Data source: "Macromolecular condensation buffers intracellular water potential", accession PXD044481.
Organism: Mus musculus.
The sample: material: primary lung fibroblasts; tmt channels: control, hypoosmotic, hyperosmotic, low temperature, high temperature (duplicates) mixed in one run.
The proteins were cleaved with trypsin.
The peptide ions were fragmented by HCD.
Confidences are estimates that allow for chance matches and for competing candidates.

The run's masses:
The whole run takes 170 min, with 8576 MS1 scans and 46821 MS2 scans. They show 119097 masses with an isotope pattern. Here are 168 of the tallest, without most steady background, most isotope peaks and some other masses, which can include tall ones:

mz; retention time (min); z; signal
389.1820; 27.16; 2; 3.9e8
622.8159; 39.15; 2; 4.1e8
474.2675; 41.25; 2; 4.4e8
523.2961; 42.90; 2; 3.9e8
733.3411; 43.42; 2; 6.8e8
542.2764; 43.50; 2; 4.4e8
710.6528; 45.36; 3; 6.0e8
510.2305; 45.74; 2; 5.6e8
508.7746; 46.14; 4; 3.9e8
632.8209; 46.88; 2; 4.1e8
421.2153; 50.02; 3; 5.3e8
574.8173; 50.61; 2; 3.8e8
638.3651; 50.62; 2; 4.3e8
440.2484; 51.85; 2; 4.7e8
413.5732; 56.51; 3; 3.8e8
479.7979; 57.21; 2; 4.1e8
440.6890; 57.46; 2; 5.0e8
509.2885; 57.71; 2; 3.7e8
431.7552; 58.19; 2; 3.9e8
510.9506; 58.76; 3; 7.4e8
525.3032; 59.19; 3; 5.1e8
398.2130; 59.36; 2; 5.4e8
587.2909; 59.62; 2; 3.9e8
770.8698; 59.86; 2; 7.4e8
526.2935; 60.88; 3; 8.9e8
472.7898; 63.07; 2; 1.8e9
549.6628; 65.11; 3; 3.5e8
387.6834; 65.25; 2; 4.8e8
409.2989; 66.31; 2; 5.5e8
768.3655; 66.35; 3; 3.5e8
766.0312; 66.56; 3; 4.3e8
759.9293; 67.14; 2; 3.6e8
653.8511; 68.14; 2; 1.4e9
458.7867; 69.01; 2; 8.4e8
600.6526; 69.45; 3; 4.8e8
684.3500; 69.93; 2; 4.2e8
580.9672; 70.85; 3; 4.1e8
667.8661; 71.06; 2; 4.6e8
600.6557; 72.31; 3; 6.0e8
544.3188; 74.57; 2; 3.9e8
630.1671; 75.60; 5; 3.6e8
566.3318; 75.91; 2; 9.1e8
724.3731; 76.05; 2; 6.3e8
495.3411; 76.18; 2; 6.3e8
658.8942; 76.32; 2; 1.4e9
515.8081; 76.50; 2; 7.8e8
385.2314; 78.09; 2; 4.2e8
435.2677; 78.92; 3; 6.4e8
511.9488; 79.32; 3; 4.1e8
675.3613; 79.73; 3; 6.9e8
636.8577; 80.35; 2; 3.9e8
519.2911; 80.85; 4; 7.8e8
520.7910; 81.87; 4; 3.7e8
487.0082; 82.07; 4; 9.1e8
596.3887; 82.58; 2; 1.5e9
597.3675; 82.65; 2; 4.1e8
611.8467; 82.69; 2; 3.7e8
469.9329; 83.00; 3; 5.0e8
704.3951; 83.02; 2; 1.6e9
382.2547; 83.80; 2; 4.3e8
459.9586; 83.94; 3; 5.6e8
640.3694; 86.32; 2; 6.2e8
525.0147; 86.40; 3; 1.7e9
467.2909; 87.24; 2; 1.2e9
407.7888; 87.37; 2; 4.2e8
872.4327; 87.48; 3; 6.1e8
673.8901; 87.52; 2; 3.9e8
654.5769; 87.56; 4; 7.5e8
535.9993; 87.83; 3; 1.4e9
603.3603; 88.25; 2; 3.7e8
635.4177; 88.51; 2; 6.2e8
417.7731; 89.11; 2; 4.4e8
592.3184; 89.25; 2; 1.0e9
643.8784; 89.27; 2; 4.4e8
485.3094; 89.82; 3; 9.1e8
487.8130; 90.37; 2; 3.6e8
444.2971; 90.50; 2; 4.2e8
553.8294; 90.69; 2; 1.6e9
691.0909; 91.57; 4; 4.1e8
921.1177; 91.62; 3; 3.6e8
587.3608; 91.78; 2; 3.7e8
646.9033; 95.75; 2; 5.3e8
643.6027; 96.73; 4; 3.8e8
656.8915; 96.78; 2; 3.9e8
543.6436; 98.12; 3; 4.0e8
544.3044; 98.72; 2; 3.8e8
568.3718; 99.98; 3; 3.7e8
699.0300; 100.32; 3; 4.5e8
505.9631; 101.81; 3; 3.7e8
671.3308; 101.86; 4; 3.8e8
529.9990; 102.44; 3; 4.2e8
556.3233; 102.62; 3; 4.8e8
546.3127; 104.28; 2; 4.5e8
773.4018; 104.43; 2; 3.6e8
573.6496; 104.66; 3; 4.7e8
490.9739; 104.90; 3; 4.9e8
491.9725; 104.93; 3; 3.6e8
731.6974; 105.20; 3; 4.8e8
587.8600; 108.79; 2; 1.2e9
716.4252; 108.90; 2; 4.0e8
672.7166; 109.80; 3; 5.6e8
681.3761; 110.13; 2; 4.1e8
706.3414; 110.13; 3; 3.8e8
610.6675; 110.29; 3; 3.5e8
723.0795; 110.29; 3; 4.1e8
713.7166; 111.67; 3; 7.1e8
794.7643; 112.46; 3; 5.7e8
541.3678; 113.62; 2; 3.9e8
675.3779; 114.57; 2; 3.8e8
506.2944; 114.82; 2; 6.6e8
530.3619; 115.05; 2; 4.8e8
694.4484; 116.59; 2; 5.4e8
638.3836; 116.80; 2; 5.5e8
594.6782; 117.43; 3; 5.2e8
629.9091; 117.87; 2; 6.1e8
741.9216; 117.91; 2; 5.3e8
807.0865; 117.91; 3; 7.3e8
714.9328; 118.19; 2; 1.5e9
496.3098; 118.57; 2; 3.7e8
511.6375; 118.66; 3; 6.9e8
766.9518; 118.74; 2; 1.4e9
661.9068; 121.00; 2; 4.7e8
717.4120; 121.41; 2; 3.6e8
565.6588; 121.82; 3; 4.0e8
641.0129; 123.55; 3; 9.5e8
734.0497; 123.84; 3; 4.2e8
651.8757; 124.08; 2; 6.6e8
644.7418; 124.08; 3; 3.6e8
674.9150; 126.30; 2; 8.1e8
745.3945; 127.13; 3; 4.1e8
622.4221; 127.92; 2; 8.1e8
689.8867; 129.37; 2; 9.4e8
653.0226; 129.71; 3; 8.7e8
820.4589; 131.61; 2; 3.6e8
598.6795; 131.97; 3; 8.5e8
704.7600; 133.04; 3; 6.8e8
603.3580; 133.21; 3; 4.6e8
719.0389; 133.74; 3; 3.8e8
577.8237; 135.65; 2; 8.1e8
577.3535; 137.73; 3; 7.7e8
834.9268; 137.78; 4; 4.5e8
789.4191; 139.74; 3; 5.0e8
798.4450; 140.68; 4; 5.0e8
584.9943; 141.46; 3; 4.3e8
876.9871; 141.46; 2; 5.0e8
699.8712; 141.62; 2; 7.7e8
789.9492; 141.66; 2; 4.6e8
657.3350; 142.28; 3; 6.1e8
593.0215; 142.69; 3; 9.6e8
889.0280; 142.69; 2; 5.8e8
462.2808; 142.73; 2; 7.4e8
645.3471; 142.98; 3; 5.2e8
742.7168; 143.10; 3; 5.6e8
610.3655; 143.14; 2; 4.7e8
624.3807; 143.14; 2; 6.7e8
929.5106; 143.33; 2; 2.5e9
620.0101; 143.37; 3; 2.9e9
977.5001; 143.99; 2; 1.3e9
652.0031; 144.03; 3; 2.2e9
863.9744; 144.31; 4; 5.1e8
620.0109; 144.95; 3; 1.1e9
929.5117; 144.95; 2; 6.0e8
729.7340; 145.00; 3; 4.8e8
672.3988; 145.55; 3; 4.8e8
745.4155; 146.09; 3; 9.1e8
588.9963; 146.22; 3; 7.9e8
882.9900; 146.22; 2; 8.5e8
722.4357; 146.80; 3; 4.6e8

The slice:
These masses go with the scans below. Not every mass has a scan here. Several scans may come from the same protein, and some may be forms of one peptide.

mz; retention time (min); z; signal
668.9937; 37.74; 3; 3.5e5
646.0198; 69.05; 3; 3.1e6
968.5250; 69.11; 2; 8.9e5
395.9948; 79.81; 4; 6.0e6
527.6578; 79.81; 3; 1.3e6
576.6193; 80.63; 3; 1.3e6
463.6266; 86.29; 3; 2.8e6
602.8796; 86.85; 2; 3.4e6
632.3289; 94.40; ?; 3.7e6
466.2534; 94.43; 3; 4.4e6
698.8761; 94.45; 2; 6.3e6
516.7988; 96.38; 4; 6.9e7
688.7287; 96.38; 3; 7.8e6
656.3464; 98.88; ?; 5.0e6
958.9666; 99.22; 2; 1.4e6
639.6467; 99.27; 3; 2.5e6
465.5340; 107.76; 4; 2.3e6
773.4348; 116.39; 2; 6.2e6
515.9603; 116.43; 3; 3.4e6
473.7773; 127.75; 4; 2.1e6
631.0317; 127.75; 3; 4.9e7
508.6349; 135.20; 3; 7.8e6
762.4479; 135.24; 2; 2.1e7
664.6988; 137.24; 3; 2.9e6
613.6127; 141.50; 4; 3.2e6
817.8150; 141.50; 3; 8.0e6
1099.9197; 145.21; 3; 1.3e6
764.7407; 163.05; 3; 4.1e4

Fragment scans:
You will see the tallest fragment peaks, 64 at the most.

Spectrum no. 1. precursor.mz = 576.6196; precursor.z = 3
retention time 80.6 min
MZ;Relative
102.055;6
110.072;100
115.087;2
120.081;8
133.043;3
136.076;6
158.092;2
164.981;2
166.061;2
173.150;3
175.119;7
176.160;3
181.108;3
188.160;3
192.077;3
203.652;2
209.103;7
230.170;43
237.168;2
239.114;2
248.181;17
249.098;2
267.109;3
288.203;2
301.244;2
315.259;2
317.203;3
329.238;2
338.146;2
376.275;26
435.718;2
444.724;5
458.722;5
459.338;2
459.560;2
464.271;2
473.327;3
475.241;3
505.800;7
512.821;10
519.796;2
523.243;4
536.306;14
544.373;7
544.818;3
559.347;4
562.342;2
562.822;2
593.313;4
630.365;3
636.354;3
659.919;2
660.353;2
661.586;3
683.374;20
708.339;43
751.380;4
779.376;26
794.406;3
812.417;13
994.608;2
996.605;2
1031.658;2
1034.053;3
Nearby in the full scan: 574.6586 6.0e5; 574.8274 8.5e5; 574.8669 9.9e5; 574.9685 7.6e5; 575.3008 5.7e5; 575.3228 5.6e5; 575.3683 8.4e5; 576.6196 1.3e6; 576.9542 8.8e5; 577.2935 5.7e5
Putative peptide: (+229.16)-SFEDAHEFC(+57.02)K(+229.16) (99%)
From: Secretory phospholipase A2 receptor (Pla2r1, Q62028)
Annotated peaks: 102.055: immonium E, 110.072: immonium H, 120.081: immonium F, 133.043: immonium C(cam), 181.108: int AH-CO, 209.103: int AH, 230.170: tag ion, 239.114: int HE-CO, 249.098: int HE-H2O, 267.109: int HE, 317.203: b1, 338.146: int AHE, 376.275: y1, 458.722: b6²⁺, 464.271: b2, 475.241: y5²⁺, 523.243: b7²⁺, 536.306: y2, 593.313: b3, 683.374: y3, 708.339: b4, 751.380: a5, 779.376: b5, 794.406: y4-H2O, 812.417: y4

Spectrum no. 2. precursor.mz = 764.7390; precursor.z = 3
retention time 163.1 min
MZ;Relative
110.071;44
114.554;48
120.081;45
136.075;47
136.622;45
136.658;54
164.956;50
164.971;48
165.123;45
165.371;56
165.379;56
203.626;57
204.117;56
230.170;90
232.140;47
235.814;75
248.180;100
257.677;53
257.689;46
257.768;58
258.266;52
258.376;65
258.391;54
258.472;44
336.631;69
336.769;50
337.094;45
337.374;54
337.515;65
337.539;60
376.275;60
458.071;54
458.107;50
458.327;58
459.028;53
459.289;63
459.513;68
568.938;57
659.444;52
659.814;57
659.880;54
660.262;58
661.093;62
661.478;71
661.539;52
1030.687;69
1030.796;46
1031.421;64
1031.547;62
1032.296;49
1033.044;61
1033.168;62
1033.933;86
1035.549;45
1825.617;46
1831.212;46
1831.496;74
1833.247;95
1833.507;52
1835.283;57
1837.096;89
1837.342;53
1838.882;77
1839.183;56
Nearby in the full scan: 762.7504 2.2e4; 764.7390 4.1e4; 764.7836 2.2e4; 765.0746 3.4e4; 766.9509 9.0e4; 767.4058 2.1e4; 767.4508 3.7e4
Putative peptide: not identified

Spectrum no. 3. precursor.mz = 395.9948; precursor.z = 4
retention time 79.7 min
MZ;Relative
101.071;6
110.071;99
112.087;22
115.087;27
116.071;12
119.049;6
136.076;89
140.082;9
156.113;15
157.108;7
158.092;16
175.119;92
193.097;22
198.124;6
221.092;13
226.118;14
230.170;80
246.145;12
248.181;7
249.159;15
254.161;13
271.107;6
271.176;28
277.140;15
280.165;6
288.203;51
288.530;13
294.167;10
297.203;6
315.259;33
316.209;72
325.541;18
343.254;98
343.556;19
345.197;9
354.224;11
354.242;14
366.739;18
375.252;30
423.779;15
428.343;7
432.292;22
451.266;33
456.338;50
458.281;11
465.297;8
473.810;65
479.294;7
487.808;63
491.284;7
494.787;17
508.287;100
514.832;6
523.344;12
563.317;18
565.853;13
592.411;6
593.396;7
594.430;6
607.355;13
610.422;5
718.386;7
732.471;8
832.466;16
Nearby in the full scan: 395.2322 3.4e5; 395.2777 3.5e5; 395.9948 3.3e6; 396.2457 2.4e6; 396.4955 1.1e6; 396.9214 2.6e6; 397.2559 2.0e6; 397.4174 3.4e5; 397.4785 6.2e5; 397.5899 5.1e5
Putative peptide: (+229.16)-LLHRPQVGYIR (99%)
From: Thrombospondin-3 (Thbs3, Q05895)
Annotated peaks: 101.071: immonium Q, 110.071: immonium H, 112.087: immonium R-NH3, 136.076: immonium Y, 157.108: y1-H2O, 158.092: y1-NH3, 175.119: y1, 193.097: int GY-CO, 198.124: int PQ-CO, 221.092: int GY, 226.118: int PQ, 230.170: tag ion, 254.161: int RP, 271.176: y2-NH3, 288.203: y2, 294.167: int HR, 297.203: b3²⁺, 315.259: a1, 325.541: b6³⁺, 343.254: b1, 366.739: b4-NH3²⁺, 375.252: b4²⁺, 423.779: b5²⁺, 428.343: a2, 451.266: y3, 456.338: b2, 479.294: b6-NH3²⁺, 487.808: b6²⁺, 494.787: y8²⁺, 508.287: y4, 563.317: y9²⁺, 565.853: b8²⁺, 593.396: b3, 607.355: y5, 718.386: y6-NH3, 732.471: b4-NH3, 832.466: y7

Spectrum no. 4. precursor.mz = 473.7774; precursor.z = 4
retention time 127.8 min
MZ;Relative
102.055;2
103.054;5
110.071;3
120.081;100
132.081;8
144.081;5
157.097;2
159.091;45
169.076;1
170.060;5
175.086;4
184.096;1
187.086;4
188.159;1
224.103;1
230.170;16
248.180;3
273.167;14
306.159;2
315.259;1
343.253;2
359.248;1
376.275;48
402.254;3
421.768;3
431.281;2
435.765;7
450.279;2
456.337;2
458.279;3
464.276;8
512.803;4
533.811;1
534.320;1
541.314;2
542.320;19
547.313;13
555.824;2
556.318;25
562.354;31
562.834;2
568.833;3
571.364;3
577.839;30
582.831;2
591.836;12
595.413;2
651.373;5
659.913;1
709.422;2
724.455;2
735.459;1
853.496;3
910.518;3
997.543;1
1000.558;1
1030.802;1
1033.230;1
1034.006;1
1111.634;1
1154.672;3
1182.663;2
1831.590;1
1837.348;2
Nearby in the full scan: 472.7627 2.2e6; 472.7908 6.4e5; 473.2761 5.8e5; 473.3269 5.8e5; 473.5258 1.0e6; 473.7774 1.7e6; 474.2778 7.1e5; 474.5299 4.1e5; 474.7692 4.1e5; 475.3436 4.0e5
Putative peptide: (+229.16)-ILREEGPSAFWK(+229.16) as its M+1 isotope (99%)
From: Electrogenic aspartate/glutamate antiporter SLC25A12, mitochondrial (Slc25a12, Q8BH59)
Annotated peaks: 102.055: immonium E, 120.081: immonium F, 159.091: immonium W, 230.170: tag ion, 273.167: y2-NH3²⁺, 315.259: a1, 343.253: b1, 359.248: y1-NH3, 376.275: y1, 435.765: b5²⁺, 456.337: b2, 464.276: b6²⁺, 512.803: b7²⁺, 547.313: b8-H2O²⁺, 556.318: b8²⁺, 562.354: y2, 582.831: b9-H2O²⁺, 591.836: b9²⁺, 595.413: b3-NH3, 709.422: y3, 724.455: b4-NH3, 853.496: b5-NH3, 910.518: b6-NH3, 1111.634: b8, 1154.672: a9, 1182.663: b9

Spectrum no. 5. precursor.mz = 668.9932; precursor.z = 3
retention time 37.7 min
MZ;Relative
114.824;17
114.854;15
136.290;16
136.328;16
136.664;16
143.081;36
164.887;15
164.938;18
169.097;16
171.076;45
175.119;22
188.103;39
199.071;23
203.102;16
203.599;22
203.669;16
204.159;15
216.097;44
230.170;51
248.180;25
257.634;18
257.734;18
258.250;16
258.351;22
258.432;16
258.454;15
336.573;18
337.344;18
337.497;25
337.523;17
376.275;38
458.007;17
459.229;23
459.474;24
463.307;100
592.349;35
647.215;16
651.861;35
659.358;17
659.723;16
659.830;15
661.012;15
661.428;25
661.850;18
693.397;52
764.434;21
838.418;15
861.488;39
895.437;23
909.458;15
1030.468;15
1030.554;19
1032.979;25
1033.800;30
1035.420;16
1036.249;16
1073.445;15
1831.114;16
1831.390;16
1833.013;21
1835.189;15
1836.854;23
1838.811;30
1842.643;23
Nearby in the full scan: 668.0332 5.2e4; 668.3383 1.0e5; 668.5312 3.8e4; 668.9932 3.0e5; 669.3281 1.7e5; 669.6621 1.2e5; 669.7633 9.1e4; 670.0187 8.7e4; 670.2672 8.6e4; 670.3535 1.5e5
Putative peptide: NTNDEEVRDAPATESK(+229.16) (99%)
From: Secretory phospholipase A2 receptor (Pla2r1, Q62028)
Annotated peaks: 188.103: a2, 199.071: b2-NH3, 216.097: b2, 230.170: tag ion, 376.275: y1, 463.307: y2, 592.349: y3, 651.861: y10²⁺, 693.397: y4, 764.434: y5, 838.418: y13²⁺, 861.488: y6, 895.437: y14²⁺, 1073.445: b9

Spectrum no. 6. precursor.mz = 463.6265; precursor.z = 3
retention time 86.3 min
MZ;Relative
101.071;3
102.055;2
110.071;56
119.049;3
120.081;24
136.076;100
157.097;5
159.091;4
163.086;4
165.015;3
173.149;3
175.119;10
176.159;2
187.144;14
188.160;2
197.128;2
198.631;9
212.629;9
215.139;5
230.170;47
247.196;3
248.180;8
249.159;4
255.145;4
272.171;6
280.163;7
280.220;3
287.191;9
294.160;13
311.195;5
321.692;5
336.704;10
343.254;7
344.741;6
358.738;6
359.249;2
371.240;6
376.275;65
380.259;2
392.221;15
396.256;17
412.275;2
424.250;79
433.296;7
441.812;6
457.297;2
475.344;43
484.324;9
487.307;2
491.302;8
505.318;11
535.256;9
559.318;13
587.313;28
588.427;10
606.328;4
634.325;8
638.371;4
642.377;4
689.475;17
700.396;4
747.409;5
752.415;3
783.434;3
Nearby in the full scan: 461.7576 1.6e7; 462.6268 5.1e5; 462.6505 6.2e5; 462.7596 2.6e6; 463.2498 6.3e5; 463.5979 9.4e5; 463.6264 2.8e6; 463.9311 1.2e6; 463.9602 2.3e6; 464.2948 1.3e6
Putative peptide: (+229.16)-GHYITIVK(+229.16) (99%)
From: Ubiquitin carboxyl-terminal hydrolase 46 (Usp46, P62069)
Annotated peaks: 110.071: immonium H, 136.076: immonium Y, 187.144: int IT-CO, 197.128: int IT-H2O, 212.629: b2²⁺, 215.139: int IT, 230.170: tag ion, 287.191: b1, 294.160: b3²⁺, 359.249: y1-NH3, 376.275: y1, 392.221: b5-H2O²⁺, 396.256: a2, 424.250: b2, 475.344: y2, 559.318: a3, 587.313: b3, 588.427: y3, 689.475: y4, 700.396: b4, 783.434: b5-H2O

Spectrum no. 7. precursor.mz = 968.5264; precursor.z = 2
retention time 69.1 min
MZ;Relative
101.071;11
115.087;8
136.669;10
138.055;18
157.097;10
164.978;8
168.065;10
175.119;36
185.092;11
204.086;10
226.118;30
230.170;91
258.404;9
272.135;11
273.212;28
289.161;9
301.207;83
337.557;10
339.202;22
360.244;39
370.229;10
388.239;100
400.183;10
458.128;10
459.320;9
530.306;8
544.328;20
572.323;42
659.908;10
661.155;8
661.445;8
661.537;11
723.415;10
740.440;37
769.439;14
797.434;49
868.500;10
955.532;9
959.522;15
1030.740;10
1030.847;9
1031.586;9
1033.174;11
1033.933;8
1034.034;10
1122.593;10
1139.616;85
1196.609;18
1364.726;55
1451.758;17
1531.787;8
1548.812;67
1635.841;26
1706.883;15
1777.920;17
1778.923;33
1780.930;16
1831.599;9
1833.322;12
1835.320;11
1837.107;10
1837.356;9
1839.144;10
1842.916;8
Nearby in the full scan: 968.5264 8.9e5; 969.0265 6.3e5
Putative peptide: (+229.16)-ASPSPQPSSQPLQINR (99%)
From: Echinoderm microtubule-associated protein-like 4 (Eml4, Q3UMY5)
Annotated peaks: 101.071: immonium Q, 157.097: int SP-CO, 175.119: y1, 185.092: int SP, 226.118: int PQ, 230.170: tag ion, 272.135: y2-NH3, 273.212: a1, 289.161: y2, 301.207: b1, 339.202: int QPL, 360.244: a2, 370.229: b2-H2O, 388.239: b2, 400.183: int QPSS, 530.306: y4, 544.328: a4, 572.323: b4, 723.415: y6-NH3, 740.440: y6, 769.439: a6, 797.434: b6, 868.500: y7, 955.532: y8, 959.522: p-H2O²⁺, 1122.593: y10-NH3, 1139.616: y10, 1196.609: b10, 1364.726: y12, 1451.758: y13, 1531.787: y14-NH3, 1548.812: y14, 1635.841: y15

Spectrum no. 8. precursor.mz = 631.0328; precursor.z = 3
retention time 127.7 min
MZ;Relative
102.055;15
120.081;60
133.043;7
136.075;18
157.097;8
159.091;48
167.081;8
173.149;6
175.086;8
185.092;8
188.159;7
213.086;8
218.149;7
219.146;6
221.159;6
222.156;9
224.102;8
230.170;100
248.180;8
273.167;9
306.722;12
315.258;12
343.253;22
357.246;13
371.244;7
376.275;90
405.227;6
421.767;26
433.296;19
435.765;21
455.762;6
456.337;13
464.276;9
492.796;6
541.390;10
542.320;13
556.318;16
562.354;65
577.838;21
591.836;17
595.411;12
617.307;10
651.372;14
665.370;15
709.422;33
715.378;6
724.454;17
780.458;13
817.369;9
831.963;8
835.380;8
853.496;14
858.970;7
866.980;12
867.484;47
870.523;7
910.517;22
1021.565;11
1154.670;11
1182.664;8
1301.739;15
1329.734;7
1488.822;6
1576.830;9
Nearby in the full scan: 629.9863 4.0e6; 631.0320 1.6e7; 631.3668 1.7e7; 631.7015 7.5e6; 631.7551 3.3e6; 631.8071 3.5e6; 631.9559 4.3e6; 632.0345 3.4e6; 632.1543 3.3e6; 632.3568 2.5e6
Putative peptide: (+229.16)-ILREEGPSAFWK(+229.16) (99%)
From: Electrogenic aspartate/glutamate antiporter SLC25A12, mitochondrial (Slc25a12, Q8BH59)
Annotated peaks: 102.055: immonium E, 120.081: immonium F, 157.097: int PS-CO, 159.091: immonium W, 167.081: int PS-H2O, 185.092: int PS, 230.170: tag ion, 273.167: y2-NH3²⁺, 306.722: b3²⁺, 315.258: a1, 343.253: b1, 371.244: b4²⁺, 376.275: y1, 435.765: b5²⁺, 455.762: b6-NH3²⁺, 456.337: b2, 464.276: b6²⁺, 556.318: b8²⁺, 562.354: y2, 591.836: b9²⁺, 595.411: b3-NH3, 665.370: b10²⁺, 709.422: y3, 724.454: b4-NH3, 780.458: y4, 853.496: b5-NH3, 867.484: y5, 870.523: b5, 910.517: b6-NH3, 1021.565: y7, 1154.670: a9, 1182.664: b9, 1301.739: a10, 1329.734: b10

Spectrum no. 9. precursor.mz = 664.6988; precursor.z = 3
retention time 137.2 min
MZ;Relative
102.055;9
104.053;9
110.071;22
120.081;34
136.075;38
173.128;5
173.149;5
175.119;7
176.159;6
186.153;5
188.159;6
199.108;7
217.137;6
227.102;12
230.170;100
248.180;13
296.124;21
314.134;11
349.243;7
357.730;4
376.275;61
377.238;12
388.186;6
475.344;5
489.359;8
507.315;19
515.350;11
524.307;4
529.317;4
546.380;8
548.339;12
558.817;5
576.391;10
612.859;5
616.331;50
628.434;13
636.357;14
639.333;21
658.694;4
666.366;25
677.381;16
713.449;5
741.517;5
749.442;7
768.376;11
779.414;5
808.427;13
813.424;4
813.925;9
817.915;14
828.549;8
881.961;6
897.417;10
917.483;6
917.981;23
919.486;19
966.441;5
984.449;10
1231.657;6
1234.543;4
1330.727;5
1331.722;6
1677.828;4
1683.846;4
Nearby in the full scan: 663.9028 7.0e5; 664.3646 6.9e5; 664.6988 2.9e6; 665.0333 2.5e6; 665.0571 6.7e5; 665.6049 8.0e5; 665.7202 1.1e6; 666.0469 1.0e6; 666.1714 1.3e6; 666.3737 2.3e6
Putative peptide: (+229.16)-FFDEESYSLLRK(+229.16) (99%)
From: Translocon-associated protein subunit delta (Ssr4, Q62186)
Annotated peaks: 102.055: immonium E, 120.081: immonium F, 136.075: immonium Y, 230.170: tag ion, 349.243: a1, 376.275: y1, 377.238: b1, 515.350: y2-NH3, 524.307: b2, 548.339: y7²⁺, 612.859: y8²⁺, 628.434: y3-NH3, 639.333: b3, 658.694: p-H2O³⁺, 677.381: y9²⁺, 741.517: y4-NH3, 768.376: b4, 808.427: y11²⁺, 828.549: y5-NH3, 897.417: b5, 966.441: b6-H2O, 984.449: b6, 1234.543: b8

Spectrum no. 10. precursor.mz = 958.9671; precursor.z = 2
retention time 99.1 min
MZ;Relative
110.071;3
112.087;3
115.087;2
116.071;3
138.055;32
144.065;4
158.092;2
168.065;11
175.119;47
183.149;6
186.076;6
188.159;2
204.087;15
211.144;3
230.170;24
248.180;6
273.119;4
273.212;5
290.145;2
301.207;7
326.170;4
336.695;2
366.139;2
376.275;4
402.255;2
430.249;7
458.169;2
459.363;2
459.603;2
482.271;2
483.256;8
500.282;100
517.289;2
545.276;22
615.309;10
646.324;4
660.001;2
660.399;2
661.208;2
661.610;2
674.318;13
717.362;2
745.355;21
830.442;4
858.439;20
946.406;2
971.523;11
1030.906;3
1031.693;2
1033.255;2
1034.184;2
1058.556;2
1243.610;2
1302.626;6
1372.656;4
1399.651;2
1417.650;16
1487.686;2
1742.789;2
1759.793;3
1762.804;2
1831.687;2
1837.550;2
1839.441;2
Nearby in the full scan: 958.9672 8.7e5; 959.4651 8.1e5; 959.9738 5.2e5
Putative peptide: (+229.16)-AEDEALLSEDDPIDR (99%)
From: Neurogenic locus notch homolog protein 2 (Notch2, O35516)
Annotated peaks: 112.087: immonium R-NH3, 158.092: y1-NH3, 175.119: y1, 183.149: int PI-CO, 211.144: int PI, 230.170: tag ion, 273.119: y2-NH3, 273.212: a1, 290.145: y2, 301.207: b1, 326.170: int DPI, 402.255: a2, 430.249: b2, 482.271: y4-H2O, 483.256: y4-NH3, 500.282: y4, 545.276: b3, 615.309: y5, 646.324: a4, 674.318: b4, 717.362: a5, 745.355: b5, 830.442: a6, 858.439: b6, 946.406: y8, 971.523: b7, 1058.556: b8, 1243.610: y11, 1302.626: b10, 1372.656: y12, 1399.651: b11-H2O, 1417.650: b11, 1487.686: y13

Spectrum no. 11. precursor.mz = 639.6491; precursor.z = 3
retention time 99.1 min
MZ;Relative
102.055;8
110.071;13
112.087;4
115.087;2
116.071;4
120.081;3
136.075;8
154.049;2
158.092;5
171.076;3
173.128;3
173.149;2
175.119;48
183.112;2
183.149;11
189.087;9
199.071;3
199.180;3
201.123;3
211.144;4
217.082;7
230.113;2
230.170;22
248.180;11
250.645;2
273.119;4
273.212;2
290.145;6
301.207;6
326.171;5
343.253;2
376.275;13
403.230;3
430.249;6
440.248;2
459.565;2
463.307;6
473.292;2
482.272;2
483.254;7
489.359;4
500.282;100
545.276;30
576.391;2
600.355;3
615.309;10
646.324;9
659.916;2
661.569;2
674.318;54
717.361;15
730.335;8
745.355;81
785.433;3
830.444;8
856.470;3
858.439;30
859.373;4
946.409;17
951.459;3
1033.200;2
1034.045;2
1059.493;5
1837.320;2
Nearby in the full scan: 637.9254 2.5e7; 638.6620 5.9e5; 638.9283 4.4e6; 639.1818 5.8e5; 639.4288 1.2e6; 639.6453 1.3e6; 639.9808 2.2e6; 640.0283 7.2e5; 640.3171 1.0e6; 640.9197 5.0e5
The same neutral mass as scan 10, at another charge and at about the same time. Shared peaks include scan 10's b4, b5, b6, y1, y2, y4, y5 and y8.
Putative peptide: (+229.16)-AEDEALLSEDDPIDR (99%)
From: Neurogenic locus notch homolog protein 2 (Notch2, O35516)
Annotated peaks: 102.055: immonium E, 112.087: immonium R-NH3, 158.092: y1-NH3, 173.128: int LS-CO, 175.119: y1, 183.112: int LS-H2O, 183.149: int PI-CO, 189.087: int SE-CO, 199.071: int SE-H2O, 201.123: int LS, 211.144: int PI, 217.082: int SE, 230.170: tag ion, 250.645: y4²⁺, 273.119: y2-NH3, 273.212: a1, 290.145: y2, 301.207: b1, 326.171: int DPI, 403.230: y3, 430.249: b2, 482.272: y4-H2O, 483.254: y4-NH3, 500.282: y4, 545.276: b3, 615.309: y5, 646.324: a4, 674.318: b4, 717.361: a5, 730.335: y6, 745.355: b5, 830.444: a6, 858.439: b6, 859.373: y7, 946.409: y8, 1059.493: y9
Likely interfering peptide: (+229.16)-LAGEGQAIDGAELSK(+229.16) [z=3] - 376.275: y1, 463.307: y2, 576.391: y3, 600.355: b4, 785.433: b6, 856.470: b7

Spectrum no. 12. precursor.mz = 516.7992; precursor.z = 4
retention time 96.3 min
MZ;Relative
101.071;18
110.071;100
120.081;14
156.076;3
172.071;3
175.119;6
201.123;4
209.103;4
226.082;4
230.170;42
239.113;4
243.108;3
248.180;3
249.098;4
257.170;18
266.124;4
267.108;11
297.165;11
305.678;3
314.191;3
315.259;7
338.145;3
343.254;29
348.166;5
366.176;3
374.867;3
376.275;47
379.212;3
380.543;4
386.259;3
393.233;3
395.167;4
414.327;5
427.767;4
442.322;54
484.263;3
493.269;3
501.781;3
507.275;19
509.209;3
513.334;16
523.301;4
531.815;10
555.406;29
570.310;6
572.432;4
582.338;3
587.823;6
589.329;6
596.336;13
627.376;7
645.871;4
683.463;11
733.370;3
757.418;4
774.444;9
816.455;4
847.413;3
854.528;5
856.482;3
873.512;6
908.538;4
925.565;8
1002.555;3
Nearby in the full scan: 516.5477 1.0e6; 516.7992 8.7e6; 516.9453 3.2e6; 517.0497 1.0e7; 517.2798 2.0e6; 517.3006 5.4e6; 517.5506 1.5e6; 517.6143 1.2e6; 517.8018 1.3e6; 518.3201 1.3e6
Putative peptide: (+229.16)-LVLQNGAHEVFNHK(+229.16) (99%)
From: Quinone oxidoreductase (Cryz, P47199)
Annotated peaks: 101.071: immonium Q, 110.071: immonium H, 120.081: immonium F, 172.071: int NG, 209.103: int AH, 230.170: tag ion, 239.113: int HE-CO, 243.108: int QN, 249.098: int HE-H2O, 257.170: y2²⁺, 266.124: int GAH, 267.108: int HE, 305.678: y3-NH3²⁺, 314.191: y3²⁺, 315.259: a1, 338.145: int AHE, 343.254: b1, 348.166: int HEV-H2O, 366.176: int HEV, 376.275: y1, 379.212: y4-NH3²⁺, 380.543: y7³⁺, 395.167: int GAHE, 414.327: a2, 442.322: b2, 493.269: y6-NH3²⁺, 501.781: y6²⁺, 513.334: y2, 523.301: b8-NH3²⁺, 531.815: b8²⁺, 555.406: b3, 570.310: y7²⁺, 587.823: b9-NH3²⁺, 596.336: b9²⁺, 627.376: y3, 645.871: b10²⁺, 683.463: b4, 757.418: y4-NH3, 774.444: y4, 854.528: b6, 856.482: y5-NH3, 873.512: y5, 908.538: b7-NH3, 925.565: b7, 1002.555: y6

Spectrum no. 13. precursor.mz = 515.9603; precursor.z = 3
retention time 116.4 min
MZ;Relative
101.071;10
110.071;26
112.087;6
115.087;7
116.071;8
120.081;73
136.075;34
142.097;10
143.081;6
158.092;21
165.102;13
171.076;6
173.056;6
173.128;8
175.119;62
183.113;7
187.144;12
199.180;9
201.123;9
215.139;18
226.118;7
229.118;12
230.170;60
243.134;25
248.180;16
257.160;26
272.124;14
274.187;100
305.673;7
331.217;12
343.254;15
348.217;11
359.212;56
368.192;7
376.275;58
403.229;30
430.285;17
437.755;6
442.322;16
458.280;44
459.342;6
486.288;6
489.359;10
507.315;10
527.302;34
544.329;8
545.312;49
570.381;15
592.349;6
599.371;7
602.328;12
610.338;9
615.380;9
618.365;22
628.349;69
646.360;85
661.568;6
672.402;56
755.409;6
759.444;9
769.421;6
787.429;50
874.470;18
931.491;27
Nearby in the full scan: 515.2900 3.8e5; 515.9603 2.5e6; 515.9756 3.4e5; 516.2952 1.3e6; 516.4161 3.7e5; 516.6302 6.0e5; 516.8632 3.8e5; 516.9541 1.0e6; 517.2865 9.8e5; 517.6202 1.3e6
Putative peptide: (+229.16)-EVSTLDGVLEVR (99%)
From: Zinc transporter 6 (Slc30a6, Q8BJM5)
Annotated peaks: 112.087: immonium R-NH3, 158.092: y1-NH3, 173.056: int DG, 175.119: y1, 187.144: int TL-CO, 201.123: int LD-CO, 215.139: int TL, 229.118: int LD, 230.170: tag ion, 243.134: int LE, 257.160: y2-NH3, 272.124: int DGV, 274.187: y2, 331.217: a1, 359.212: b1, 403.229: y3, 430.285: a2, 458.280: b2, 527.302: b3-H2O, 545.312: b3, 615.380: y5, 618.365: a4, 628.349: b4-H2O, 646.360: b4, 672.402: y6, 759.444: b5, 769.421: y7-H2O, 787.429: y7, 874.470: b6, 931.491: b7

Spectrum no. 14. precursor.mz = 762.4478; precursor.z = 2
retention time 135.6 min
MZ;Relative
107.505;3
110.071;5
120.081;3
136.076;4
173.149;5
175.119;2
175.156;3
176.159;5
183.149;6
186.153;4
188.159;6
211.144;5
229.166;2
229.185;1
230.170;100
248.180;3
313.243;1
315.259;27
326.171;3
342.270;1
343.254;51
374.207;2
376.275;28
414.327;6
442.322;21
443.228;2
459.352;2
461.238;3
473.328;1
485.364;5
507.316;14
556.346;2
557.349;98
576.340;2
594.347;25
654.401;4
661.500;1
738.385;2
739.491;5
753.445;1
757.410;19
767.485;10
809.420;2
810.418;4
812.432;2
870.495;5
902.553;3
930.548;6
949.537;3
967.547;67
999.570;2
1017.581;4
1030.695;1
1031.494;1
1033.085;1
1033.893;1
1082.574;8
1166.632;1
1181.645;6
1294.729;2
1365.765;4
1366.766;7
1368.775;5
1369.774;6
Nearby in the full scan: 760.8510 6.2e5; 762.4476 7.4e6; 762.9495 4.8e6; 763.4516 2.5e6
Putative peptide: (+229.16)-LVDPLYSMK(+229.16) (99%)
From: Glucosamine-6-phosphate deaminase 2 (Gnpda2, Q9CRC9)
Annotated peaks: 136.076: immonium Y, 183.149: int PL-CO, 211.144: int PL, 230.170: tag ion, 315.259: a1, 326.171: int DPL, 343.254: b1, 374.207: int PLY, 376.275: y1, 414.327: a2, 442.322: b2, 461.238: int PLYS, 507.316: y2, 557.349: b3, 576.340: y3-H2O, 594.347: y3, 654.401: b4, 739.491: a5, 753.445: p-H2O²⁺, 757.410: y4, 767.485: b5, 870.495: y5, 902.553: a6, 930.548: b6, 949.537: y6-H2O, 967.547: y6, 999.570: b7-H2O, 1017.581: b7, 1082.574: y7, 1181.645: y8

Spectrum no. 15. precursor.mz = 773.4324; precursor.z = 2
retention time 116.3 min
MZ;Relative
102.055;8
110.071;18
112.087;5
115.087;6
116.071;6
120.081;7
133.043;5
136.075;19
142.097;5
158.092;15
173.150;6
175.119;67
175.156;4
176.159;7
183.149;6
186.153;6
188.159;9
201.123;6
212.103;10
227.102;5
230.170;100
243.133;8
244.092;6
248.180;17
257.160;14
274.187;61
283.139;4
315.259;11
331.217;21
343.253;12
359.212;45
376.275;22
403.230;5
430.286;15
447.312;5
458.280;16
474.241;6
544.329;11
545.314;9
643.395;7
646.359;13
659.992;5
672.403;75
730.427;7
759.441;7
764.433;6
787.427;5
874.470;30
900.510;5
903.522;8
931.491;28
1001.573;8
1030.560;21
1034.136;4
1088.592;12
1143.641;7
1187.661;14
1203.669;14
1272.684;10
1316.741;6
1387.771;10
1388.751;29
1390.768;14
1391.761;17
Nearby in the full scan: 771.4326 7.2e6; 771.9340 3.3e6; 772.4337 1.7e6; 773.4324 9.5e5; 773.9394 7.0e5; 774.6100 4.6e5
Same neutral mass as scan 13, in a different charge state and at about the same time. Shared peaks include that scan's b5, b6, b7, y1, y2, y3, y6 and y7.
Putative peptide: (+229.16)-EVSTLDGVLEVR (90%)
From: Zinc transporter 6 (Slc30a6, Q8BJM5)
Annotated peaks: 102.055: immonium E, 112.087: immonium R-NH3, 158.092: y1-NH3, 175.119: y1, 230.170: tag ion, 243.133: int LE, 257.160: y2-NH3, 274.187: y2, 331.217: a1, 359.212: b1, 403.230: y3, 430.286: a2, 458.280: b2, 545.314: b3, 646.359: b4, 672.403: y6, 759.441: b5, 764.433: p-H2O²⁺, 787.427: y7, 874.470: b6, 900.510: y8, 931.491: b7, 1030.560: b8, 1088.592: y10, 1143.641: b9, 1187.661: y11, 1272.684: b10
Likely interfering peptide: (+229.16)-LSNVSLTGLGTVR [z=2] - 544.329: b3, 643.395: b4, 730.427: b5, 903.522: y9, 1203.669: y12

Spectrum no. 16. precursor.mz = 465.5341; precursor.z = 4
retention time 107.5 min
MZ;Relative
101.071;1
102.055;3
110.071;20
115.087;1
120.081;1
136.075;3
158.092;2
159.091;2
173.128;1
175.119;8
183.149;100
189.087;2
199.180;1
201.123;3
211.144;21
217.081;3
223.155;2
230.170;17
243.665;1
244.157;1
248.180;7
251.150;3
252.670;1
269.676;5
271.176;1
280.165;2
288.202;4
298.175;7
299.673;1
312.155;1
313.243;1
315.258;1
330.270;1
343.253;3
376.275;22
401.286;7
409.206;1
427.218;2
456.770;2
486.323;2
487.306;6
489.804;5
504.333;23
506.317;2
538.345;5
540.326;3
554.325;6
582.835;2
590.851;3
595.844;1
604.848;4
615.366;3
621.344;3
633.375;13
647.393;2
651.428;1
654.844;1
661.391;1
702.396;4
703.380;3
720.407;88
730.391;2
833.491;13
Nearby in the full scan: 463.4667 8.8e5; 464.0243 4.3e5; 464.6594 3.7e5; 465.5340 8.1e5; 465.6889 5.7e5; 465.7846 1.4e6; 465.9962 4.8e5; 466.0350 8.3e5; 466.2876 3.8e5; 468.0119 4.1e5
Putative peptide: (+229.16)-IYDK(+229.16)ETLHLLR (99%)
From: WD repeat-containing protein 89 (Wdr89, Q9D0R9)
Annotated peaks: 102.055: immonium E, 110.071: immonium H, 136.075: immonium Y, 158.092: y1-NH3, 175.119: y1, 230.170: tag ion, 269.676: y4²⁺, 271.176: y2-NH3, 288.202: y2, 315.258: a1, 343.253: b1, 401.286: y3, 489.804: b4²⁺, 506.317: b2, 538.345: y4, 554.325: b5²⁺, 595.844: b6-H2O²⁺, 604.848: b6²⁺, 621.344: b3, 651.428: y5, 661.391: b7²⁺

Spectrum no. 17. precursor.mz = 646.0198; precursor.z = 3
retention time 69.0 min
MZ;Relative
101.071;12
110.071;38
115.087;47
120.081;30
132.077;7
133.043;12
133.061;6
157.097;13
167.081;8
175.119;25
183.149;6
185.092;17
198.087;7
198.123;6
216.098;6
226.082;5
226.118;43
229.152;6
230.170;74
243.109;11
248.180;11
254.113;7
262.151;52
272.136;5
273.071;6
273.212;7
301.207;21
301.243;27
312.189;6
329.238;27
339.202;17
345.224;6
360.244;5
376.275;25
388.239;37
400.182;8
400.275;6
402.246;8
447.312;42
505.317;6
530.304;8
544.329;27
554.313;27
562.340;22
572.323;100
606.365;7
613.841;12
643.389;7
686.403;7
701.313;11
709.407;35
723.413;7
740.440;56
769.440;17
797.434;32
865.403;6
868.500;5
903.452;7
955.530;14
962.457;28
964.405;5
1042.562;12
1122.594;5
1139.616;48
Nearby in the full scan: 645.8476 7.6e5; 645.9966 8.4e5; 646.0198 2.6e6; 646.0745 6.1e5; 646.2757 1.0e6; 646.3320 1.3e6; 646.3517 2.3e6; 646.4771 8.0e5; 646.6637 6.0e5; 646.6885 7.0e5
Same neutral mass as scan 7, in a different charge state and at about the same time. Shared peaks include that scan's b4, b6, y1, y4, y6, y7, y8 and y10.
Putative peptide: (+229.16)-ASPSPQPSSQPLQINR (99%)
From: Echinoderm microtubule-associated protein-like 4 (Eml4, Q3UMY5)
Annotated peaks: 101.071: immonium Q, 175.119: y1, 230.170: tag ion, 272.136: y2-NH3, 273.212: a1, 301.207: b1, 339.202: int QPL, 360.244: a2, 388.239: b2, 400.182: int QPSS, 402.246: y3, 530.304: y4, 544.329: a4, 554.313: b4-H2O, 572.323: b4, 643.389: y5, 723.413: y6-NH3, 740.440: y6, 769.440: a6, 797.434: b6, 868.500: y7, 955.530: y8, 1042.562: y9, 1122.594: y10-NH3, 1139.616: y10

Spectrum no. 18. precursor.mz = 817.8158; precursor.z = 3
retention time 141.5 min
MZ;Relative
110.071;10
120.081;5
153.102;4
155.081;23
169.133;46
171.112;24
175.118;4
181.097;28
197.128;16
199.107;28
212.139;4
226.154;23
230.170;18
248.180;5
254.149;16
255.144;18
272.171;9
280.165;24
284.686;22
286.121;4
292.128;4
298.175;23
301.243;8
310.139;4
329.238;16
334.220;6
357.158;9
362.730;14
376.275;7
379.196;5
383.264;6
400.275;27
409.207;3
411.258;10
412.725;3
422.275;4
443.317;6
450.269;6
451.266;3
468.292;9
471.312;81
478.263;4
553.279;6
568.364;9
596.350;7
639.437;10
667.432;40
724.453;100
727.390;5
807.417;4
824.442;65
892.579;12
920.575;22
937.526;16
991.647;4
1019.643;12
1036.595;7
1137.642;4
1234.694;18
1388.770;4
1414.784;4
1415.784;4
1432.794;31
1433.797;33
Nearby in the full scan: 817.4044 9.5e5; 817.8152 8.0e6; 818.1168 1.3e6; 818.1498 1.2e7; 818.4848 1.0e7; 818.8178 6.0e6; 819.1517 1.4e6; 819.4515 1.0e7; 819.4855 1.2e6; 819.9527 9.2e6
Putative peptide: (+229.16)-VAAPVGPVVPTPTVLPMGAPVPR (99%)
From: Splicing factor 3B subunit 2 (Sf3b2, Q3UJB0)
Annotated peaks: 155.081: int GP, 169.133: int PV-CO, 171.112: int PT-CO, 175.118: y1, 181.097: int PT-H2O, 197.128: int PV, 199.107: int PT, 230.170: tag ion, 254.149: int PVG, 255.144: y2-NH3, 272.171: y2, 280.165: int VPT-H2O, 286.121: int PMG, 298.175: int VPT, 301.243: a1, 329.238: b1, 357.158: int PMGA, 400.275: b2, 411.258: int PTVL, 412.725: y8²⁺, 443.317: a3, 450.269: int PVGPV, 451.266: y4-NH3, 468.292: y4, 471.312: b3, 553.279: int PMGAPV, 568.364: b4, 596.350: y6, 639.437: a5, 667.432: b5, 724.453: b6, 727.390: y7, 807.417: y8-NH3, 824.442: y8, 892.579: a8, 920.575: b8, 937.526: y9, 991.647: a9, 1019.643: b9, 1036.595: y10, 1137.642: y11, 1234.694: y12, 1414.784: y14-H2O, 1415.784: y14-H2O isotope, 1432.794: y14, 1433.797: y14 isotope

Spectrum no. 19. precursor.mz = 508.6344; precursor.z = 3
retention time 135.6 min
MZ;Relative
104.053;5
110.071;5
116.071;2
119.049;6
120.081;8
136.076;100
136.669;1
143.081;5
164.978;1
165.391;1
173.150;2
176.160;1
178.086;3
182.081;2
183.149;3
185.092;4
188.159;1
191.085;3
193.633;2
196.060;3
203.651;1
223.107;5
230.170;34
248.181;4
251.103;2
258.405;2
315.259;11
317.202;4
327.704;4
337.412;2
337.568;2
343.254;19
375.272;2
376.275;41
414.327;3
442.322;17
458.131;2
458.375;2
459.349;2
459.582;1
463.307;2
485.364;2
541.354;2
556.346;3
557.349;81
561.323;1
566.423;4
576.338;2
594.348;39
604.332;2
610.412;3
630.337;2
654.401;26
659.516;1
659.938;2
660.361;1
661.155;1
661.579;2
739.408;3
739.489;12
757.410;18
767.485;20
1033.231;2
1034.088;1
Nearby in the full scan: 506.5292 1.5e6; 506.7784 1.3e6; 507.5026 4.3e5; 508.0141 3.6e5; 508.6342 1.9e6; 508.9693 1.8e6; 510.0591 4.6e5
The same neutral mass as scan 14, at another charge and at about the same time. The peaks in common include scan 14's b1, b2, b3, b4, b5, y1, y3 and y4.
Putative peptide: (+229.16)-LVDPLYSMK(+229.16) (99%)
From: Glucosamine-6-phosphate deaminase 2 (Gnpda2, Q9CRC9)
Annotated peaks: 104.053: immonium M, 136.076: immonium Y, 223.107: int YS-CO, 230.170: tag ion, 251.103: int YS, 315.259: a1, 343.254: b1, 376.275: y1, 414.327: a2, 442.322: b2, 557.349: b3, 576.338: y3-H2O, 594.348: y3, 654.401: b4, 739.489: a5, 757.410: y4, 767.485: b5

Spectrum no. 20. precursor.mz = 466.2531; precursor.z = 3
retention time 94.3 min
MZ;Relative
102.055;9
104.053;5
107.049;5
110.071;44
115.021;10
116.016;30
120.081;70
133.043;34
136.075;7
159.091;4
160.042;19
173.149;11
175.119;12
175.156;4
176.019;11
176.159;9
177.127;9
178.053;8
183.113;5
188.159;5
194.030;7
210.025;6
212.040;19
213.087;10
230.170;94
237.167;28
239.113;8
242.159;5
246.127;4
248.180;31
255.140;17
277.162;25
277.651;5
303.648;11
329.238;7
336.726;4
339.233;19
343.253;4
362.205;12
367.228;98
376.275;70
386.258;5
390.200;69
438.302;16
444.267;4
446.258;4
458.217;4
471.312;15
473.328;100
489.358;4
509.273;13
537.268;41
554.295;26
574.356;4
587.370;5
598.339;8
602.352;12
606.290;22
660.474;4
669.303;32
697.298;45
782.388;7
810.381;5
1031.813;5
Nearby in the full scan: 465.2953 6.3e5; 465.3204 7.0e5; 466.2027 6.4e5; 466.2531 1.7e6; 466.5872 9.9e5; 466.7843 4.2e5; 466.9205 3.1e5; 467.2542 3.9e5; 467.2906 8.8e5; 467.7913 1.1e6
Putative peptide: (+229.16)-C(+57.02)FC(+57.02)LNPK(+229.16) (99%)
From: Neurogenic locus notch homolog protein 2 (Notch2, O35516)
Annotated peaks: 120.081: immonium F, 133.043: immonium C(cam), 230.170: tag ion, 237.167: y2²⁺, 362.205: a1, 376.275: y1, 390.200: b1, 473.328: y2, 509.273: a2, 537.268: b2, 587.370: y3, 669.303: a3, 697.298: b3, 782.388: a4, 810.381: b4

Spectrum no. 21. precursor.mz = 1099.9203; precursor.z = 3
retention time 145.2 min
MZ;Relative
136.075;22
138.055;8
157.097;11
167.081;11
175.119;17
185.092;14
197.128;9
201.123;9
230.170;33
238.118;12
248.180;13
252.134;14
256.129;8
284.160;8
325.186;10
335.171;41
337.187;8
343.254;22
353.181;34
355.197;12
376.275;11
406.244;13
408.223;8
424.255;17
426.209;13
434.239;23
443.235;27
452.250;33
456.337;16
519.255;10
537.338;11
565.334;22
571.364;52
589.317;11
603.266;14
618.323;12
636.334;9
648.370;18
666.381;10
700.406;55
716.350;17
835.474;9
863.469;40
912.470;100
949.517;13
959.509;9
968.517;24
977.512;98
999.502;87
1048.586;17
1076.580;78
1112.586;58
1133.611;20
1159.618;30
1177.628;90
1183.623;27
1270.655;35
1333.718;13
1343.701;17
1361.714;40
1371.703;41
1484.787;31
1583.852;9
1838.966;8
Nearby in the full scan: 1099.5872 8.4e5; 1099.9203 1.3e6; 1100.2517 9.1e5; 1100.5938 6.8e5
Putative peptide: (+229.16)-LLDEYNVTPSPPGTVLTSALSPVLC(+57.02)GPNR as its M+1 isotope (99%)
From: Neurogenic locus notch homolog protein 2 (Notch2, O35516)
Annotated peaks: 136.075: immonium Y, 157.097: int PS-CO, 167.081: int PS-H2O, 175.119: y1, 185.092: int PS, 197.128: int PV, 201.123: int VT, 230.170: tag ion, 238.118: int PGT-H2O, 252.134: int PPG, 256.129: int PGT, 284.160: int SPV, 343.254: b1, 353.181: int PPGT, 355.197: int PGTV, 426.209: y4-NH3, 443.235: y4, 452.250: int PPGTV, 456.337: b2, 565.334: int PPGTVL, 571.364: b3, 603.266: y5, 700.406: b4, 716.350: y6, 835.474: a5, 863.469: b5, 912.470: y8, 949.517: a6, 959.509: b6-H2O, 968.517: y19²⁺, 977.512: b6, 999.502: y9, 1048.586: a7, 1076.580: b7, 1112.586: y10, 1159.618: b8-H2O, 1177.628: b8, 1183.623: y11, 1270.655: y12, 1333.718: a10, 1343.701: b10-H2O, 1361.714: b10, 1371.703: y13, 1484.787: y14, 1583.852: y15, 1838.966: y18

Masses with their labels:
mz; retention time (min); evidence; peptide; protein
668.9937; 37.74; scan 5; NTNDEEVRDAPATESK(+229.16); Pla2r1
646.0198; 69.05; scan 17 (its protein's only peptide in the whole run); (+229.16)-ASPSPQPSSQPLQINR; Eml4 (rests on one peptide)
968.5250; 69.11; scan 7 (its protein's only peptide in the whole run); (+229.16)-ASPSPQPSSQPLQINR; Eml4 (rests on one peptide)
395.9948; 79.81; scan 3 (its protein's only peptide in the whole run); (+229.16)-LLHRPQVGYIR; Thbs3 (rests on one peptide)
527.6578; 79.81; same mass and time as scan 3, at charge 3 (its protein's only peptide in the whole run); (+229.16)-LLHRPQVGYIR; Thbs3 (rests on one peptide)
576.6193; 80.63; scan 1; (+229.16)-SFEDAHEFC(+57.02)K(+229.16); Pla2r1
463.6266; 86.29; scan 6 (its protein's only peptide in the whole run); (+229.16)-GHYITIVK(+229.16); Usp46 (rests on one peptide)
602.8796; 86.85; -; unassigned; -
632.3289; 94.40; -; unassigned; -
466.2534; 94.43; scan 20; (+229.16)-C(+57.02)FC(+57.02)LNPK(+229.16); Notch2
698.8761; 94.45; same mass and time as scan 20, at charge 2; (+229.16)-C(+57.02)FC(+57.02)LNPK(+229.16); Notch2
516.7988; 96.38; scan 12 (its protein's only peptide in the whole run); (+229.16)-LVLQNGAHEVFNHK(+229.16); Cryz (rests on one peptide)
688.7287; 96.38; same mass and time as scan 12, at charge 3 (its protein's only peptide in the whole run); (+229.16)-LVLQNGAHEVFNHK(+229.16); Cryz (rests on one peptide)
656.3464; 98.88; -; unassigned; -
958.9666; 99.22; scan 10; (+229.16)-AEDEALLSEDDPIDR; Notch2
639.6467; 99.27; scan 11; (+229.16)-AEDEALLSEDDPIDR; Notch2
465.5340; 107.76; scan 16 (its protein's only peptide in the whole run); (+229.16)-IYDK(+229.16)ETLHLLR; Wdr89 (rests on one peptide)
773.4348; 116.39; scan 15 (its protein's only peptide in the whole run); (+229.16)-EVSTLDGVLEVR; Slc30a6 (rests on one peptide)
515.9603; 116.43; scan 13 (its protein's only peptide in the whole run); (+229.16)-EVSTLDGVLEVR; Slc30a6 (rests on one peptide)
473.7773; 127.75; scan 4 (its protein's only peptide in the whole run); (+229.16)-ILREEGPSAFWK(+229.16) as its M+1 isotope; Slc25a12 (rests on one peptide)
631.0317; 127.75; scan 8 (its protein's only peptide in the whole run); (+229.16)-ILREEGPSAFWK(+229.16); Slc25a12 (rests on one peptide)
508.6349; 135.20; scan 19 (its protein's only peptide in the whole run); (+229.16)-LVDPLYSMK(+229.16); Gnpda2 (rests on one peptide)
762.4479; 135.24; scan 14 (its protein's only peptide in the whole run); (+229.16)-LVDPLYSMK(+229.16); Gnpda2 (rests on one peptide)
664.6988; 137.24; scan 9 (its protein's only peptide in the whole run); (+229.16)-FFDEESYSLLRK(+229.16); Ssr4 (rests on one peptide)
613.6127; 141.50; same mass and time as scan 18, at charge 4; (+229.16)-VAAPVGPVVPTPTVLPMGAPVPR; Sf3b2
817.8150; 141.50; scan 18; (+229.16)-VAAPVGPVVPTPTVLPMGAPVPR; Sf3b2
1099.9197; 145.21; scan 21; (+229.16)-LLDEYNVTPSPPGTVLTSALSPVLC(+57.02)GPNR as its M+1 isotope; Notch2
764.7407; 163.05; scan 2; unassigned; -

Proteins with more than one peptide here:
- Scans 1 and 5: 2 peptides of Secretory phospholipase A2 receptor (Pla2r1, Q62028). These scans cover residues 1271-1280 and 1460-1475 of its 1487 residues.
- Scans 10, 11, 20 and 21: 3 peptides of Neurogenic locus notch homolog protein 2 (Notch2, O35516). These scans cover residues 1366-1372, 1773-1787 and 2062-2090 of its 2473 residues.